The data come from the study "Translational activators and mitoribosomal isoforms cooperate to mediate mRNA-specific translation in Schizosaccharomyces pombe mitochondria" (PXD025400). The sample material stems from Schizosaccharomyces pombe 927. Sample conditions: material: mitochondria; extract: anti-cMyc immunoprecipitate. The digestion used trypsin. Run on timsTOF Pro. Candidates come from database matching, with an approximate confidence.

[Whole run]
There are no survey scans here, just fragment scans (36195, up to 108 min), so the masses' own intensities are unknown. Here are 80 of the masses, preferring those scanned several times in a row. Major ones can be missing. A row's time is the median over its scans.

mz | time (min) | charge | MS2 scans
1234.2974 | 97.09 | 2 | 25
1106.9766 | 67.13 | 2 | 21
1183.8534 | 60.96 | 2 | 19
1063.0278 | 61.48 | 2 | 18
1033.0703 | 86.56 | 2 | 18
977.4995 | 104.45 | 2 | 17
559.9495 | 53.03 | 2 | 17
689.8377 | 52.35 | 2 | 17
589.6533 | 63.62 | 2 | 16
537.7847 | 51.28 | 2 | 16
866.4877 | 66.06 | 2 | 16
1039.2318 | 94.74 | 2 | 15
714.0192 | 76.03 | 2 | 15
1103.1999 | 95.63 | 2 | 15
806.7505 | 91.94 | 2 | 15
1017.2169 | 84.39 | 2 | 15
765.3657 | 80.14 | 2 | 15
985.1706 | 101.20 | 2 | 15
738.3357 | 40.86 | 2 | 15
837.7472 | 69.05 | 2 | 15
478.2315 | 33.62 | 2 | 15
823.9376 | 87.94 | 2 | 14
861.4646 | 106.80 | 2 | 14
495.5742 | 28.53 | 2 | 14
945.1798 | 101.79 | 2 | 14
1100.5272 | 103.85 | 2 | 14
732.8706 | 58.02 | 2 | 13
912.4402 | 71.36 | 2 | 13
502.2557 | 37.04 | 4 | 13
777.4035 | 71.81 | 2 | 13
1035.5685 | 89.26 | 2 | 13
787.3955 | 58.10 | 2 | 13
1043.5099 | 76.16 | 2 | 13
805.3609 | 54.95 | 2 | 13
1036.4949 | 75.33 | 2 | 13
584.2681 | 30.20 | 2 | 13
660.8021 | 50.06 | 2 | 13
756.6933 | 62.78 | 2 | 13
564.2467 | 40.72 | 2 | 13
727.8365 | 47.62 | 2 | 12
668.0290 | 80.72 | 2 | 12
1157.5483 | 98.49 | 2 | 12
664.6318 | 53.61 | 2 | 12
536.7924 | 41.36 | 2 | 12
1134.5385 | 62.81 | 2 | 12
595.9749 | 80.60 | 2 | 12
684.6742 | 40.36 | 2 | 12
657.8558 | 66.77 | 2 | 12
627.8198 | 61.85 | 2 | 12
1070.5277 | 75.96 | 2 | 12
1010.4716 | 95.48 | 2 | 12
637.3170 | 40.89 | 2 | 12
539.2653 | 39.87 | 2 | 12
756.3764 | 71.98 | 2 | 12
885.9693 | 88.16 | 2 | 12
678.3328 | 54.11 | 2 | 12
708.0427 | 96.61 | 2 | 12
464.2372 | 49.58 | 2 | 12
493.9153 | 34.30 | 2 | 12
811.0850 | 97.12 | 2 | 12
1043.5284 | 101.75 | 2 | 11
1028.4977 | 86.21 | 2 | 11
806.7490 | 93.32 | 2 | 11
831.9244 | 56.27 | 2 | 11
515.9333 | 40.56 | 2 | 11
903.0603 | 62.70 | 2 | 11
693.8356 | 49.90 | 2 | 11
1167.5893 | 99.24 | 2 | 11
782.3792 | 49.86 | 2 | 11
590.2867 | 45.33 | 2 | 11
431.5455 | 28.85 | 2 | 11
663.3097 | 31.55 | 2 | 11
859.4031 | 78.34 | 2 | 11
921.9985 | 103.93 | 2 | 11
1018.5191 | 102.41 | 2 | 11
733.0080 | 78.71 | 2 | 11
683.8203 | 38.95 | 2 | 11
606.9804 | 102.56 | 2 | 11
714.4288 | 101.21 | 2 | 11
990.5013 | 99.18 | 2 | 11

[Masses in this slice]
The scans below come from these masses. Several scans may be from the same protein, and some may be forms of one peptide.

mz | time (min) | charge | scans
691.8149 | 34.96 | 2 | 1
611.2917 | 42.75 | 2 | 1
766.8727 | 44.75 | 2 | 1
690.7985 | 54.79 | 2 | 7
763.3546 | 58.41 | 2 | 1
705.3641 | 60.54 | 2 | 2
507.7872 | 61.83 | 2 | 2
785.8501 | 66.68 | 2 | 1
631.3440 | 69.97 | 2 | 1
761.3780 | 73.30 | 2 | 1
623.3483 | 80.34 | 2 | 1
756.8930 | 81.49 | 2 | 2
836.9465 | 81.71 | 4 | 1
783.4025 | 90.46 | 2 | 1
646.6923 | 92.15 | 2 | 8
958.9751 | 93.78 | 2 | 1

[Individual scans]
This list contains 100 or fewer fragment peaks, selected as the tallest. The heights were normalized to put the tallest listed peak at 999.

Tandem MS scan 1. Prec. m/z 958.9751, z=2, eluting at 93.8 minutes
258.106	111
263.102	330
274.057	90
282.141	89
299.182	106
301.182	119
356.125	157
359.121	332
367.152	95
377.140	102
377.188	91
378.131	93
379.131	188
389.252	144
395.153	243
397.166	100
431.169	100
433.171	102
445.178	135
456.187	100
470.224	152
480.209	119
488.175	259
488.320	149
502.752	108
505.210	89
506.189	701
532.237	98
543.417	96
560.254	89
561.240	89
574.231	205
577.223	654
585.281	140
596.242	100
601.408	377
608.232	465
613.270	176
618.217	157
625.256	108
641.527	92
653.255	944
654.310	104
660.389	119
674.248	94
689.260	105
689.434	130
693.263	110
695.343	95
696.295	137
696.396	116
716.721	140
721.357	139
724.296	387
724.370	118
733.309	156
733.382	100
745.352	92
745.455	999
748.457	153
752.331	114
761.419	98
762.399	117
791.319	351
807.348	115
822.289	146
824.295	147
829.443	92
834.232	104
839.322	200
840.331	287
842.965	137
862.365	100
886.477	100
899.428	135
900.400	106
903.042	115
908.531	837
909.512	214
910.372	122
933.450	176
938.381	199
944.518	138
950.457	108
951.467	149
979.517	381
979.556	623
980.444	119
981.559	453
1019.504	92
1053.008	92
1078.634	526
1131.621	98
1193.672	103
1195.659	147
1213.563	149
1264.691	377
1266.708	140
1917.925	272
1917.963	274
Assignments:
263.102,b(2)
359.121,DDQ internal
378.131,b(3)
389.252,y(3)
488.175,b(4)-18
488.320,y(4)
506.189,b(4)
601.408,y(5)
653.255,b(5)
696.295,a(6)
724.296,b(6)
745.455,y(7)
761.419,y(14)-18^2
822.289,b(7)-17
839.322,b(7)
908.531,y(8)
938.381,b(8)
950.457,parent-17^2
979.556,y(9)
1078.634,y(10)
1193.672,y(11)
1264.691,y(12)
Sequences that fit:
1. FDDQFADVAYGSLVTIR, confident, 99%
From: Dolichyl-phosphate-mannose--protein mannosyltransferase 1 (ogm1, O13898)

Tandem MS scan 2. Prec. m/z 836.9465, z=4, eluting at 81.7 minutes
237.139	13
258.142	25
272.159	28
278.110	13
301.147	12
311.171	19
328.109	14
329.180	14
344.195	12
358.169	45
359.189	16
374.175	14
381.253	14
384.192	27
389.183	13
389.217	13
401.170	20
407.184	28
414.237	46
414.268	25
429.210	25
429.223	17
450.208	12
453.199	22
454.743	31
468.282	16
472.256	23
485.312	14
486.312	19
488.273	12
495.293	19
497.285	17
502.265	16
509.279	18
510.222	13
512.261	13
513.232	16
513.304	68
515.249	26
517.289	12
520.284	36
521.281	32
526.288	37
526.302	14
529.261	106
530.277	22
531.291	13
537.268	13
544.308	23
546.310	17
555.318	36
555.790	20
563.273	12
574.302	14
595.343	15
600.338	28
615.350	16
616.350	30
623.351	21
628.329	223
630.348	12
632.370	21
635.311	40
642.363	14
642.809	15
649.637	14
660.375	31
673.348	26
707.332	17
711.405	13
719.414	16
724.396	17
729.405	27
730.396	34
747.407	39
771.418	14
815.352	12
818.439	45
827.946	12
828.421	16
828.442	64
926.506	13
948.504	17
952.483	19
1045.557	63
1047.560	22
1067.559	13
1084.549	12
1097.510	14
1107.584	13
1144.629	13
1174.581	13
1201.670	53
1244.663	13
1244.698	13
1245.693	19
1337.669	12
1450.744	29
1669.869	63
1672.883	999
Assignments: none
Sequences that fit: unidentified
Seems to contain ions of: KGDIDVPLSLDLMEK (2+), giving b(4) 414.237, b(5) 529.261, b(6) 628.329, y(5) 635.311, y(8) 948.504, y(9) 1045.557, y(10) 1144.629

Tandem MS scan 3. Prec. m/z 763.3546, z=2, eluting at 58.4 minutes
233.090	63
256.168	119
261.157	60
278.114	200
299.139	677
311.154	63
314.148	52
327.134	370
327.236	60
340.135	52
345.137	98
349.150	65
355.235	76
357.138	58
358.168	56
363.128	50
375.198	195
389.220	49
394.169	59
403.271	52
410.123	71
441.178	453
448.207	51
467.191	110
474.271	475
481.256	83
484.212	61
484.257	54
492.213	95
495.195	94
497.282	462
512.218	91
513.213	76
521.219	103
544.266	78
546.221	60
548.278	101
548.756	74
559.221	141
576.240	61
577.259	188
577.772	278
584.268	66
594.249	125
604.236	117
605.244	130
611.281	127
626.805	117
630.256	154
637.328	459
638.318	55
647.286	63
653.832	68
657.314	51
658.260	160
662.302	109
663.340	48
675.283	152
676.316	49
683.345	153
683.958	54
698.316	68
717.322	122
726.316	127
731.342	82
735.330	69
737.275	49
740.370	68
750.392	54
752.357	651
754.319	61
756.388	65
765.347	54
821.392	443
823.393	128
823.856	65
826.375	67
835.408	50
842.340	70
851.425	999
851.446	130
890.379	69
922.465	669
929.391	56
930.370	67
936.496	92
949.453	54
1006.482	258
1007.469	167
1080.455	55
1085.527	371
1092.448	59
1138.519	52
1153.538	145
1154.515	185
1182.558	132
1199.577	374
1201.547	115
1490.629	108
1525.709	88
Assignments:
261.157,y(2)
278.114,YN internal
299.139,a(2)
327.134,b(2)
349.150,NYA internal
358.168,y(3)-17
375.198,y(3)
441.178,b(3)
474.271,y(4)
492.213,DYVN internal
512.218,YNYA internal
604.236,b(4)
637.328,y(5)
647.286,a(5)
658.260,b(5)-17
675.283,b(5)
735.330,y(6)-17
752.357,y(6)
851.425,y(7)
922.465,y(8)
1085.527,y(9)
1182.558,y(10)-17
1199.577,y(10)
Sequences that fit:
1. YYNYAVDYVNNK, confident, 99%
From: Dolichyl-phosphate-mannose--protein mannosyltransferase 1 (ogm1, O13898)

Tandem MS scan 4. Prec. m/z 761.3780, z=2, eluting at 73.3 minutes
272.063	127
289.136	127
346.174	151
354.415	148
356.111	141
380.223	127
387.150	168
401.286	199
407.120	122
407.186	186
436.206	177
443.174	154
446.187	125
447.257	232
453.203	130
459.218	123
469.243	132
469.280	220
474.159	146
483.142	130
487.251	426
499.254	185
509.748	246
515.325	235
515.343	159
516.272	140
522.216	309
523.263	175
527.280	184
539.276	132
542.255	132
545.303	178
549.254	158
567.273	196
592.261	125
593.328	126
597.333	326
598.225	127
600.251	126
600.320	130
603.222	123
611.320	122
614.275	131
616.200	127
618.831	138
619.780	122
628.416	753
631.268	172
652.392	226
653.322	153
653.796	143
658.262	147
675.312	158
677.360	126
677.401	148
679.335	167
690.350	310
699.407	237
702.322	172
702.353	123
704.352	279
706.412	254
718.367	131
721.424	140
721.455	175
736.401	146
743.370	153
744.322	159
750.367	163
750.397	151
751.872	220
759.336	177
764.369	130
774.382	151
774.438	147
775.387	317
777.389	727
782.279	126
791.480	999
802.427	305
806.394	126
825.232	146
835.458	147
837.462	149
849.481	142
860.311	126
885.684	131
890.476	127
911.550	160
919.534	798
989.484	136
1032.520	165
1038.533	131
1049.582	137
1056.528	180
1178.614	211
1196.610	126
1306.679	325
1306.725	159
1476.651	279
Assignments:
387.150,EEQ internal
401.286,y(3)
515.325,y(4)
516.272,y(8)-17^2
603.222,b(5)
628.416,y(5)
704.352,y(11)^2
774.438,y(6)-17
791.480,y(6)
919.534,y(7)
1306.679,y(10)
Sequences that fit:
1. NTEEEQYLNLIR, confident, 99%
From: Probable thymidylate synthase (SPAC15E1.04, Q9UTI7)

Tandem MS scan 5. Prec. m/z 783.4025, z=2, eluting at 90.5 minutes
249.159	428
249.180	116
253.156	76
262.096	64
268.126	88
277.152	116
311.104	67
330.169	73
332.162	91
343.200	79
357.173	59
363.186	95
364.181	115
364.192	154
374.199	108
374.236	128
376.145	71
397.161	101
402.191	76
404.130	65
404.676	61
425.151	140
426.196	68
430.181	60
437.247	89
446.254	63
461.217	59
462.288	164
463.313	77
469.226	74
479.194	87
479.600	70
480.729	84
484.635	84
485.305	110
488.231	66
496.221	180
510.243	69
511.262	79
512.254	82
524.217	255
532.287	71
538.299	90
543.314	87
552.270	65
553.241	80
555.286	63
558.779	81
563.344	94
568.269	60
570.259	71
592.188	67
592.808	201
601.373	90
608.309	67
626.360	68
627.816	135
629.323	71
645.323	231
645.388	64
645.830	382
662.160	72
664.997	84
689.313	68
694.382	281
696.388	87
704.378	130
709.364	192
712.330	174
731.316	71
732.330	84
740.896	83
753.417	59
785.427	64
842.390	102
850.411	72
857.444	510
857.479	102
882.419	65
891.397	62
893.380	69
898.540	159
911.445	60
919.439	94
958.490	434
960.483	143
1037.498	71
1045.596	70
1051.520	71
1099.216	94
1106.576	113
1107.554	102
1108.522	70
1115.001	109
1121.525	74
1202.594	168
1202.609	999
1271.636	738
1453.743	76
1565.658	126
Assignments:
249.159,a(2)
277.152,b(2)
332.162,SPF internal
364.181,b(3)
462.288,y(4)
563.344,y(5)
592.808,y(10)-18^2
608.309,b(5)
645.323,y(11)^2
694.382,y(6)
709.364,b(6)
857.444,y(7)
958.490,y(8)
1202.609,y(10)
1271.636,y(11)-18
Sequences that fit:
1. LYSPFTYMTTLTK, confident, 99%
From: Dolichyl-phosphate-mannose--protein mannosyltransferase 1 (ogm1, O13898)

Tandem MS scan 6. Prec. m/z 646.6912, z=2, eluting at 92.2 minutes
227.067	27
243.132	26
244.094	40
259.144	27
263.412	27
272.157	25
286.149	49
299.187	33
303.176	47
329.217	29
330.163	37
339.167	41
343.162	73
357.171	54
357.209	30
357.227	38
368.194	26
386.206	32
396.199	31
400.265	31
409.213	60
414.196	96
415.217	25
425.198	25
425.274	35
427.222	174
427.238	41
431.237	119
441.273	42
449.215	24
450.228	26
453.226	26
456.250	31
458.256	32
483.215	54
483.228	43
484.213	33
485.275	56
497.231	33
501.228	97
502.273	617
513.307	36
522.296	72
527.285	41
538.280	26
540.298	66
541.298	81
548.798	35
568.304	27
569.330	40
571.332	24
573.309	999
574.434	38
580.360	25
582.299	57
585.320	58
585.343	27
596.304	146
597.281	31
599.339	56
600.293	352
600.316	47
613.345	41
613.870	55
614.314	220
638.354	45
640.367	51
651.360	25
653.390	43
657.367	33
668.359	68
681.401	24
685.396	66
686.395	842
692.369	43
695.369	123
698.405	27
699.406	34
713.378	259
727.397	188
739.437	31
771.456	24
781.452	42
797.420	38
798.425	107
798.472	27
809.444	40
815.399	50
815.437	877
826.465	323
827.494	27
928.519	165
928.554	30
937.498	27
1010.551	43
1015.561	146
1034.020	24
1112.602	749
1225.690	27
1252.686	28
Assignments: none
Sequences that fit: no peptide assigned

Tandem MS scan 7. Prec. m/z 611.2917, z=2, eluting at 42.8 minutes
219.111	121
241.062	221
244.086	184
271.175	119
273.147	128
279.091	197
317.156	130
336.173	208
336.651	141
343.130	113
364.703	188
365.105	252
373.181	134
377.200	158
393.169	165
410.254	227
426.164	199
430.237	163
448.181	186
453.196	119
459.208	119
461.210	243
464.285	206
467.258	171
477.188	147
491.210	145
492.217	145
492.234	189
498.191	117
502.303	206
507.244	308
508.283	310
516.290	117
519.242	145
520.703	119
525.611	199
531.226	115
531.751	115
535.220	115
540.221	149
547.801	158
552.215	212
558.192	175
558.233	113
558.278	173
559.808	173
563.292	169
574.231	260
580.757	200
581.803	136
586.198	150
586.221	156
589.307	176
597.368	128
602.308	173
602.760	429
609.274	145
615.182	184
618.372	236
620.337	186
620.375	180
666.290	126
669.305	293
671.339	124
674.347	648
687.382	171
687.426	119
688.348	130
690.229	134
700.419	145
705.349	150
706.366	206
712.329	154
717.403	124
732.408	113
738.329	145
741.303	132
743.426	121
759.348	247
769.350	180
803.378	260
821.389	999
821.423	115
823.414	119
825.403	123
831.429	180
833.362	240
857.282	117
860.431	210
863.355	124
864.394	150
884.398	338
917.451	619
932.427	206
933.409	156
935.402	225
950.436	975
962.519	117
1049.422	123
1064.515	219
Assignments: none
Sequences that fit: no peptide assigned

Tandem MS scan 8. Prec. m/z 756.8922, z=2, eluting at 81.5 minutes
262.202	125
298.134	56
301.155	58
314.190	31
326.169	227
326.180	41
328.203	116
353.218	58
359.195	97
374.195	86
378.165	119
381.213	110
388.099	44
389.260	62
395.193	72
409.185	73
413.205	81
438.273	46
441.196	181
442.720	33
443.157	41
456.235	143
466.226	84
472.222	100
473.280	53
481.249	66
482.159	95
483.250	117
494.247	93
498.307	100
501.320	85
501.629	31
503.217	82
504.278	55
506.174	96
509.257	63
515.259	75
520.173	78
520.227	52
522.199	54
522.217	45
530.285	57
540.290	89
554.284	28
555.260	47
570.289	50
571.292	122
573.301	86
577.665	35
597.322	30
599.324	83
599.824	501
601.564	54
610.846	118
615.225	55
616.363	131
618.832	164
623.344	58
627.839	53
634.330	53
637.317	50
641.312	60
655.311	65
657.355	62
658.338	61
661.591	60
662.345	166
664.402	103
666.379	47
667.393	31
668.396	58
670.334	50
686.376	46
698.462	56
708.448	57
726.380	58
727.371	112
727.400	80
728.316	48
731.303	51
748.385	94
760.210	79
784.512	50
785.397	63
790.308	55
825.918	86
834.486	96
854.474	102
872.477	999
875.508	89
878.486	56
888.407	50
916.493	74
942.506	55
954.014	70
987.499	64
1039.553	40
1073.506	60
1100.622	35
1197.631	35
Assignments:
298.134,b(3)-18
326.169,DPL internal
395.193,b(4)-18
413.205,b(4)
441.196,DPLD internal
494.247,y(9)^2
599.324,y(11)^2
623.344,PLDPLS internal
641.312,b(6)
662.345,y(6)
748.385,parent-17^2
854.474,y(8)-18
872.477,y(8)
987.499,y(9)
1197.631,y(11)
Sequences that fit:
1. LSDPLDPLSADELK, probable, 90%
From: Copper amine oxidase 1 (cao1, Q9P7F2)

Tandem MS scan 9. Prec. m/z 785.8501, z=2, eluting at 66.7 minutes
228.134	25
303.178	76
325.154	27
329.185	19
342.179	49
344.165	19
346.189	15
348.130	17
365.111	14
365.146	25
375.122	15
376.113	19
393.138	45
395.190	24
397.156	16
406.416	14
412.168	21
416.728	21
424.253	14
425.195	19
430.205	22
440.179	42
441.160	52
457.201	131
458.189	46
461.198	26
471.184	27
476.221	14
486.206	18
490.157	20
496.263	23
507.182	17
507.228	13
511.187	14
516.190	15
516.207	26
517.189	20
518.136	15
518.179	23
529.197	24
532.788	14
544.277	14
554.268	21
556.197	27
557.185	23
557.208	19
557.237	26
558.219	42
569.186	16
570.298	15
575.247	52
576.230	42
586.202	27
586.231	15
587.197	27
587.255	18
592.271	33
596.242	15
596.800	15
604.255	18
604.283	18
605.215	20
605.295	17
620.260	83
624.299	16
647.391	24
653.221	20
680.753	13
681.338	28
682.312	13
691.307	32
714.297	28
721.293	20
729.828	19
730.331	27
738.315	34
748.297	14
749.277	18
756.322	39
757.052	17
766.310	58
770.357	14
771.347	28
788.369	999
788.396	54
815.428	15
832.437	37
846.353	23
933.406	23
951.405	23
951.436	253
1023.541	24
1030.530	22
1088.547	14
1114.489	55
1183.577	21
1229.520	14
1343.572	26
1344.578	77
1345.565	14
Assignments:
228.134,b(2)
303.178,y(2)
325.154,b(3)-17
342.179,b(3)
393.138,NDY internal
440.179,b(4)-17
457.201,b(4)
476.221,y(7)^2
587.255,y(4)-17
592.271,a(5)
604.283,y(4)
620.260,b(5)
691.307,y(5)
766.310,b(6)-17
770.357,y(6)-18
771.347,y(6)-17
788.369,y(6)
933.406,y(7)-18
951.436,y(7)
1114.489,y(8)
1229.520,y(9)
1343.572,y(10)
Sequences that fit:
1. NLNDYYPSWDQR, confident, 99%
From: Dolichyl-phosphate-mannose--protein mannosyltransferase 1 (ogm1, O13898)

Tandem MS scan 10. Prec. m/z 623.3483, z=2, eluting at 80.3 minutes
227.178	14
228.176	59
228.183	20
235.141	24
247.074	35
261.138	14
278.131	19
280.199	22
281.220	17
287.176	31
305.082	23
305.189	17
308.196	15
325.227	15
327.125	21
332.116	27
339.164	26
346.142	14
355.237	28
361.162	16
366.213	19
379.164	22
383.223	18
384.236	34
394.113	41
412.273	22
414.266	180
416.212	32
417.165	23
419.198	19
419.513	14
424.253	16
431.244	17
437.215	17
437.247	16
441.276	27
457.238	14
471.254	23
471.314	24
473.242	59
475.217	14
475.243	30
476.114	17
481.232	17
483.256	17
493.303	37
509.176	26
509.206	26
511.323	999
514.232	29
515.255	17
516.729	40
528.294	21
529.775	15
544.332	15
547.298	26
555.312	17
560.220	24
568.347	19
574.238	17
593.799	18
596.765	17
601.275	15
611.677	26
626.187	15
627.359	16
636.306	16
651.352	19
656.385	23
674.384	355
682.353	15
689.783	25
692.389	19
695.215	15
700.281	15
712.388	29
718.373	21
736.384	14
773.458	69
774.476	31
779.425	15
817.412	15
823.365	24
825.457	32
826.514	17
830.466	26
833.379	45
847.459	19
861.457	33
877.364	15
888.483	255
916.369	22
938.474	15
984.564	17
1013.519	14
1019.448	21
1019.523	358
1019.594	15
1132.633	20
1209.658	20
Assignments:
227.178,b(2)
247.074,MD internal
308.196,PPL internal
346.142,MDV internal
414.266,y(4)
473.242,b(4)
475.217,DVYP internal
509.206,MDVY internal
511.323,y(5)
674.384,y(6)
773.458,y(7)
888.483,y(8)
1019.523,y(9)
Sequences that fit:
1. LLMDVYPPLGK, confident, 99%
From: Dolichyl-phosphate-mannose--protein mannosyltransferase 1 (ogm1, O13898)

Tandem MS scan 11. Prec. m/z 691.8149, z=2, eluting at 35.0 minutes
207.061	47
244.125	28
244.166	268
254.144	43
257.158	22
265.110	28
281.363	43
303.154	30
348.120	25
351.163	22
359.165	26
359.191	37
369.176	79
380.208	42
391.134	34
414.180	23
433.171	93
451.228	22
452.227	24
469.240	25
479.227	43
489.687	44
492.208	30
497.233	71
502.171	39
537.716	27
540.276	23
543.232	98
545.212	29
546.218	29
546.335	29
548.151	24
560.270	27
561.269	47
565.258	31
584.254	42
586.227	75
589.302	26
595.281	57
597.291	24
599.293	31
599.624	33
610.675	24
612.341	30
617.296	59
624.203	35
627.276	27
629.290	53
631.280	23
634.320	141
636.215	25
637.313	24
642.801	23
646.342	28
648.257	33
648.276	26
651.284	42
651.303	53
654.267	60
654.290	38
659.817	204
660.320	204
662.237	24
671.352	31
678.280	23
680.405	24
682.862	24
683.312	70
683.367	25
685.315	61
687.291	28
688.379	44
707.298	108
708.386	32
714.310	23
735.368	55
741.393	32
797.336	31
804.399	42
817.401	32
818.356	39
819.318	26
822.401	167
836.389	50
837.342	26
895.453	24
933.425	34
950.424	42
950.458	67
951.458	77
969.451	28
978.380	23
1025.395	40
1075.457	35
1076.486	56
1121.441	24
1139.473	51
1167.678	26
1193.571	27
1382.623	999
Assignments:
244.166,y(2)
359.191,y(3)
369.176,b(3)-64
433.171,b(3)
469.240,y(4)-18
492.208,TFQD internal
497.233,b(4)-64
543.232,b(4)-18
597.291,y(10)^2
617.296,y(5)-17
634.320,y(5)
648.257,b(5)
659.817,parent-64^2
660.320,parent-64^2 13C
683.312,parent-17^2
685.315,b(6)-64
735.368,y(6)
804.399,y(7)-18
822.401,y(7)
933.425,y(8)-17
950.458,y(8)
951.458,y(8) 13C
1121.441,b(9)-18
1139.473,b(9)
1193.571,y(10)
1382.623,parent
Sequences that fit:
1. [Acetyl]-M[Oxidation]DKQSTFQDPK, confident, 98%
From: Dolichyl-phosphate-mannose--protein mannosyltransferase 1 (ogm1, O13898)

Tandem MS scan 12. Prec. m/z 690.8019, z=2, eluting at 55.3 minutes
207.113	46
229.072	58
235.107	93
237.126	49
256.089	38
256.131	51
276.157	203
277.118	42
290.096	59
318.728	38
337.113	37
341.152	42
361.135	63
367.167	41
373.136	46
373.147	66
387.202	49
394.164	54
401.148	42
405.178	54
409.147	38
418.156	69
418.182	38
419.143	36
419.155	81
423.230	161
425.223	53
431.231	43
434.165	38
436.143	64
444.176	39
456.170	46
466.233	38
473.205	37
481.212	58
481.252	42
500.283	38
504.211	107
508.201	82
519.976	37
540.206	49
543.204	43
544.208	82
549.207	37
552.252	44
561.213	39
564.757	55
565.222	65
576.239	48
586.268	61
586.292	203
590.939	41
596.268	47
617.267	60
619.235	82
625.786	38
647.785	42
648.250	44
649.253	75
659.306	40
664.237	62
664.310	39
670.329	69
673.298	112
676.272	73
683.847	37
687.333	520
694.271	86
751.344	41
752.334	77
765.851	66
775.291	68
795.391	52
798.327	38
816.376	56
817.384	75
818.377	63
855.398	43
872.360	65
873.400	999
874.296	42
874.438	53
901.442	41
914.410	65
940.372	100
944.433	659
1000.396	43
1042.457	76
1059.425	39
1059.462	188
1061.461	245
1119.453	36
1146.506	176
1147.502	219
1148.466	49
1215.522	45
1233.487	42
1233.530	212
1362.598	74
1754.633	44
Assignments:
207.113,a(2)
235.107,b(2)
276.157,y(2)
277.118,FE internal
361.135,SSDA internal
373.136,DAGE internal
394.164,ETY internal
419.155,b(4)-18
423.230,y(3)
508.201,b(5)
564.757,y(10)-18^2
565.222,b(6)
586.292,y(4)
617.267,y(11)^2
687.333,y(5)
694.271,b(7)
816.376,y(6)
855.398,y(7)-18
873.400,y(7)
940.372,b(9)-18
944.433,y(8)
1059.462,y(9)
1146.506,y(10)
1147.502,y(10) 13C
1215.522,y(11)-18
1233.530,y(11)
Sequences that fit:
1. FSSDAGETYFEK, confident, 99%
From: Dolichyl-phosphate-mannose--protein mannosyltransferase 1 (ogm1, O13898)

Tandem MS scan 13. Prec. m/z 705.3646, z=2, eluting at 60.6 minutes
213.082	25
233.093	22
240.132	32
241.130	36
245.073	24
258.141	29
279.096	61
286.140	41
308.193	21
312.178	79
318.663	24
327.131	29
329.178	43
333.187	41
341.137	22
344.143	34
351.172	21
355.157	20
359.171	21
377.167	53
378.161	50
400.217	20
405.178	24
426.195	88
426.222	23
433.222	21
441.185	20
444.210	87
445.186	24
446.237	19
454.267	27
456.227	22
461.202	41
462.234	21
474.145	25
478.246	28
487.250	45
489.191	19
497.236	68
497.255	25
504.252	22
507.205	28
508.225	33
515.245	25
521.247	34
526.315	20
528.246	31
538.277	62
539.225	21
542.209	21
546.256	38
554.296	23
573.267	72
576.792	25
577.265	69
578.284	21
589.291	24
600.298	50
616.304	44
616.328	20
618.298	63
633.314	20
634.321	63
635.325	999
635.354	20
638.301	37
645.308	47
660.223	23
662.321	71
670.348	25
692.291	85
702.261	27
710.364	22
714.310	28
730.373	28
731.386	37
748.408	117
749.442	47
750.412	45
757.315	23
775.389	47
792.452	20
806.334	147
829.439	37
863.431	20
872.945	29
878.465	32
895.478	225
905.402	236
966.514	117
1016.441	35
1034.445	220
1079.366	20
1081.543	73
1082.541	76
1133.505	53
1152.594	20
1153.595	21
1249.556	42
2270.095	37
Assignments:
240.132,b(3)-18
258.141,b(3)
286.140,VAD internal
312.178,y(2)
329.178,b(4)
405.178,ADAF internal
426.195,b(5)-18
444.210,b(5)
487.250,a(6)
497.236,b(6)-18
515.245,b(6)
521.247,y(4)-17
538.277,y(4)
576.792,y(10)^2
618.298,b(12)^2
634.321,a(7)
635.325,y(5)
662.321,b(7)
731.386,y(6)-17
748.408,y(6)
775.389,b(8)
878.465,y(7)-17
895.478,y(7)
966.514,y(8)
1081.543,y(9)
1082.541,y(9) 13C
1152.594,y(10)
1153.595,y(10) 13C
Sequences that fit:
1. ASVADAFLPPEHR, confident, 99%
From: Dolichyl-phosphate-mannose--protein mannosyltransferase 1 (ogm1, O13898)
Likely also present: YDVEVNDDEWK (2+), giving b(2) 279.096, y(3) 462.234, b(4) 507.205, y(4) 577.265, y(5) 692.291, y(6) 806.334, y(7) 905.402, y(8) 1034.445, y(9) 1133.505

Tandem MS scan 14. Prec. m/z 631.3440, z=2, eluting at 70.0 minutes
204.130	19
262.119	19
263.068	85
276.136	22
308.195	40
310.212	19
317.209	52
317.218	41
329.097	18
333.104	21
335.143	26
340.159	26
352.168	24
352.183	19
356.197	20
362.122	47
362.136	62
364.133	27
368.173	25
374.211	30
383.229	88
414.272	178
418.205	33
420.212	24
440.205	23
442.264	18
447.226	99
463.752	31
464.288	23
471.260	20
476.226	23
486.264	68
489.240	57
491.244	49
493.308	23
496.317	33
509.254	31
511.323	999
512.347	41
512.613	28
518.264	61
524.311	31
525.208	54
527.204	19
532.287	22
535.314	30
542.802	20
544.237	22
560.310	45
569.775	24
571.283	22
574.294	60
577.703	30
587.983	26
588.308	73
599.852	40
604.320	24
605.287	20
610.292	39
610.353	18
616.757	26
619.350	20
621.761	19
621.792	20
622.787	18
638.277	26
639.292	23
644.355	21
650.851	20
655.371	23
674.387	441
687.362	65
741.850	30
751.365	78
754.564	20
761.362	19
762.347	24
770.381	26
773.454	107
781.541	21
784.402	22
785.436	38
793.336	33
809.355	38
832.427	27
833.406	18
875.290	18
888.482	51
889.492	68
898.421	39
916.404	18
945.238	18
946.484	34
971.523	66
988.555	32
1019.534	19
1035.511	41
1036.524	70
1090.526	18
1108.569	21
Against scan 10, this peptide measures about 15.99 Da heavier. Shared peaks include scan 10's y(4), y(5), y(6), y(7) and y(8). Shifted by that mass: that scan's b(4) to 489.240, y(9) to 1035.511.
Assignments:
204.130,y(2)
263.068,M[Oxidation]D internal
308.195,PPL internal
310.212,b(3)-64
317.218,y(3)
356.197,b(3)-18
362.136,M[Oxidation]DV internal
374.211,b(3)
414.272,y(4)
471.260,YPPL internal
486.264,y(9)-64^2
489.240,b(4)
509.254,y(9)-18^2
511.323,y(5)
518.264,y(9)^2
524.311,b(5)-64
560.310,a(5)
588.308,b(5)
674.387,y(6)
751.365,b(6)
773.454,y(7)
888.482,y(8)
971.523,y(9)-64
1035.511,y(9)
Sequences that fit:
1. LLM[Oxidation]DVYPPLGK, confident, 99%
From: Dolichyl-phosphate-mannose--protein mannosyltransferase 1 (ogm1, O13898)

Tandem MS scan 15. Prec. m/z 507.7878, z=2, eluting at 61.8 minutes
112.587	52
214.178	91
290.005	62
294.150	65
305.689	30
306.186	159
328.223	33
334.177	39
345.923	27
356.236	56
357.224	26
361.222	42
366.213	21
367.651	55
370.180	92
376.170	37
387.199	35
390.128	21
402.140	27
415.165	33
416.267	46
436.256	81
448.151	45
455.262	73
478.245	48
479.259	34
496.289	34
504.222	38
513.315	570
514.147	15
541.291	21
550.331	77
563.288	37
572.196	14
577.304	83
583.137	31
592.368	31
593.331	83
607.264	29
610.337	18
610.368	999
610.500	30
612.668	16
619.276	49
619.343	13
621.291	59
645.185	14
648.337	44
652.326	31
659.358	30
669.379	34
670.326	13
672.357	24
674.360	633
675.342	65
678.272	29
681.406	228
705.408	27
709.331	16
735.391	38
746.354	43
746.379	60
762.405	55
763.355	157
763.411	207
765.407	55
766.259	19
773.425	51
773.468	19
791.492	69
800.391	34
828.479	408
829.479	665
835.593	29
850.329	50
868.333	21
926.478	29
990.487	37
Assignments:
305.689,y(5)^2
306.186,a(3)
334.177,b(3)
387.199,b(4)-18
416.267,y(3)
436.256,PPQL internal
496.289,y(4)-17
513.315,y(4)
610.368,y(5)
681.406,y(6)
828.479,y(7)
Sequences that fit:
1. SVFAPPQLR, confident, 99%
From: Probable thymidylate synthase (SPAC15E1.04, Q9UTI7)

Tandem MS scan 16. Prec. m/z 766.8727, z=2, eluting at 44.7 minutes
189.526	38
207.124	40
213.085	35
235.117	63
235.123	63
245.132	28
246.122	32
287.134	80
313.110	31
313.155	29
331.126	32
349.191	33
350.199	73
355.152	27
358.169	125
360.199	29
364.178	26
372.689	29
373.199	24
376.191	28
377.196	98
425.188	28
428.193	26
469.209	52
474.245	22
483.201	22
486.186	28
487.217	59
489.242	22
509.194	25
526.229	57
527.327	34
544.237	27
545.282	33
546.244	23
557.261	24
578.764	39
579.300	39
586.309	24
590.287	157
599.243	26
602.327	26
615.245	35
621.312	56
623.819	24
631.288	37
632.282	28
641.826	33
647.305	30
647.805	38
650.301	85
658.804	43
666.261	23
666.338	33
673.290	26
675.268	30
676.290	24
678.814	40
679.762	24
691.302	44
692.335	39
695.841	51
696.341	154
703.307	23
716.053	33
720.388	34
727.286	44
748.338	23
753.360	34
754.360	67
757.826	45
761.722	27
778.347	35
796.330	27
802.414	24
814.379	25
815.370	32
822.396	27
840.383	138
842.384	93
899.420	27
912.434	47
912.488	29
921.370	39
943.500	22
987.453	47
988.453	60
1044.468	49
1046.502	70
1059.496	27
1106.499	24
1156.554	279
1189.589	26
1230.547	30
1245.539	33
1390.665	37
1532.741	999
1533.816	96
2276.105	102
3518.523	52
Assignments:
377.196,b(4)
474.245,b(5)
546.244,y(5)-17
621.312,b(6)
632.282,y(6)-18
647.305,y(11)^2
647.805,y(11)^2 13C
650.301,y(6)
695.841,y(12)^2
720.388,b(7)
796.330,y(7)-17
912.434,y(8)
1059.496,y(9)
1156.554,y(10)
1390.665,y(12)
1532.741,parent
Sequences that fit:
1. AAPHPFVYSEDTAK, confident, 99%
From: Dolichyl-phosphate-mannose--protein mannosyltransferase 1 (ogm1, O13898)
Likely also present: TGQAEGFSYTEANR (2+), giving b(3) 287.134, y(3) 360.199, b(5) 487.217, y(4) 489.242, b(6) 544.237, y(5) 590.287, b(7) 691.302, y(7) 840.383, y(8) 987.453

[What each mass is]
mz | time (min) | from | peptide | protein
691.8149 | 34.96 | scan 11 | [Acetyl]-M[Oxidation]DKQSTFQDPK | ogm1
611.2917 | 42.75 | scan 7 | no label | -
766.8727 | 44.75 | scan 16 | AAPHPFVYSEDTAK | ogm1
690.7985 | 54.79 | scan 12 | FSSDAGETYFEK | ogm1
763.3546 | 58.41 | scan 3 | YYNYAVDYVNNK | ogm1
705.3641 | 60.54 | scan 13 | ASVADAFLPPEHR | ogm1
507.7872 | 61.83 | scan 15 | SVFAPPQLR | SPAC15E1.04
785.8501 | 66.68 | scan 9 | NLNDYYPSWDQR | ogm1
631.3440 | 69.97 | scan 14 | LLM[Oxidation]DVYPPLGK | ogm1
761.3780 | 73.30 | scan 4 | NTEEEQYLNLIR | SPAC15E1.04
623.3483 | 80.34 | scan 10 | LLMDVYPPLGK | ogm1
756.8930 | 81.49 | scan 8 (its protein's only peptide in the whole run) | LSDPLDPLSADELK | cao1 (rests on one peptide)
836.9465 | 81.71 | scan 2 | no label | -
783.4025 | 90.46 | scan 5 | LYSPFTYMTTLTK | ogm1
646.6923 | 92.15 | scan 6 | no label | -
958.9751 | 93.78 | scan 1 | FDDQFADVAYGSLVTIR | ogm1

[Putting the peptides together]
- Scans 1, 3, 5, 9, 10, 11, 12, 13, 14 and 16: 9 peptides of Dolichyl-phosphate-mannose--protein mannosyltransferase 1 (ogm1, O13898). These scans cover residues 1-11, 65-87, 286-298, 306-322, 686-698, 726-751 and 762-773 of its 893 residues.
- Scans 4 and 15: 2 peptides of Probable thymidylate synthase (SPAC15E1.04, Q9UTI7). These scans cover residues 327-338 and 357-365 of its 625 residues.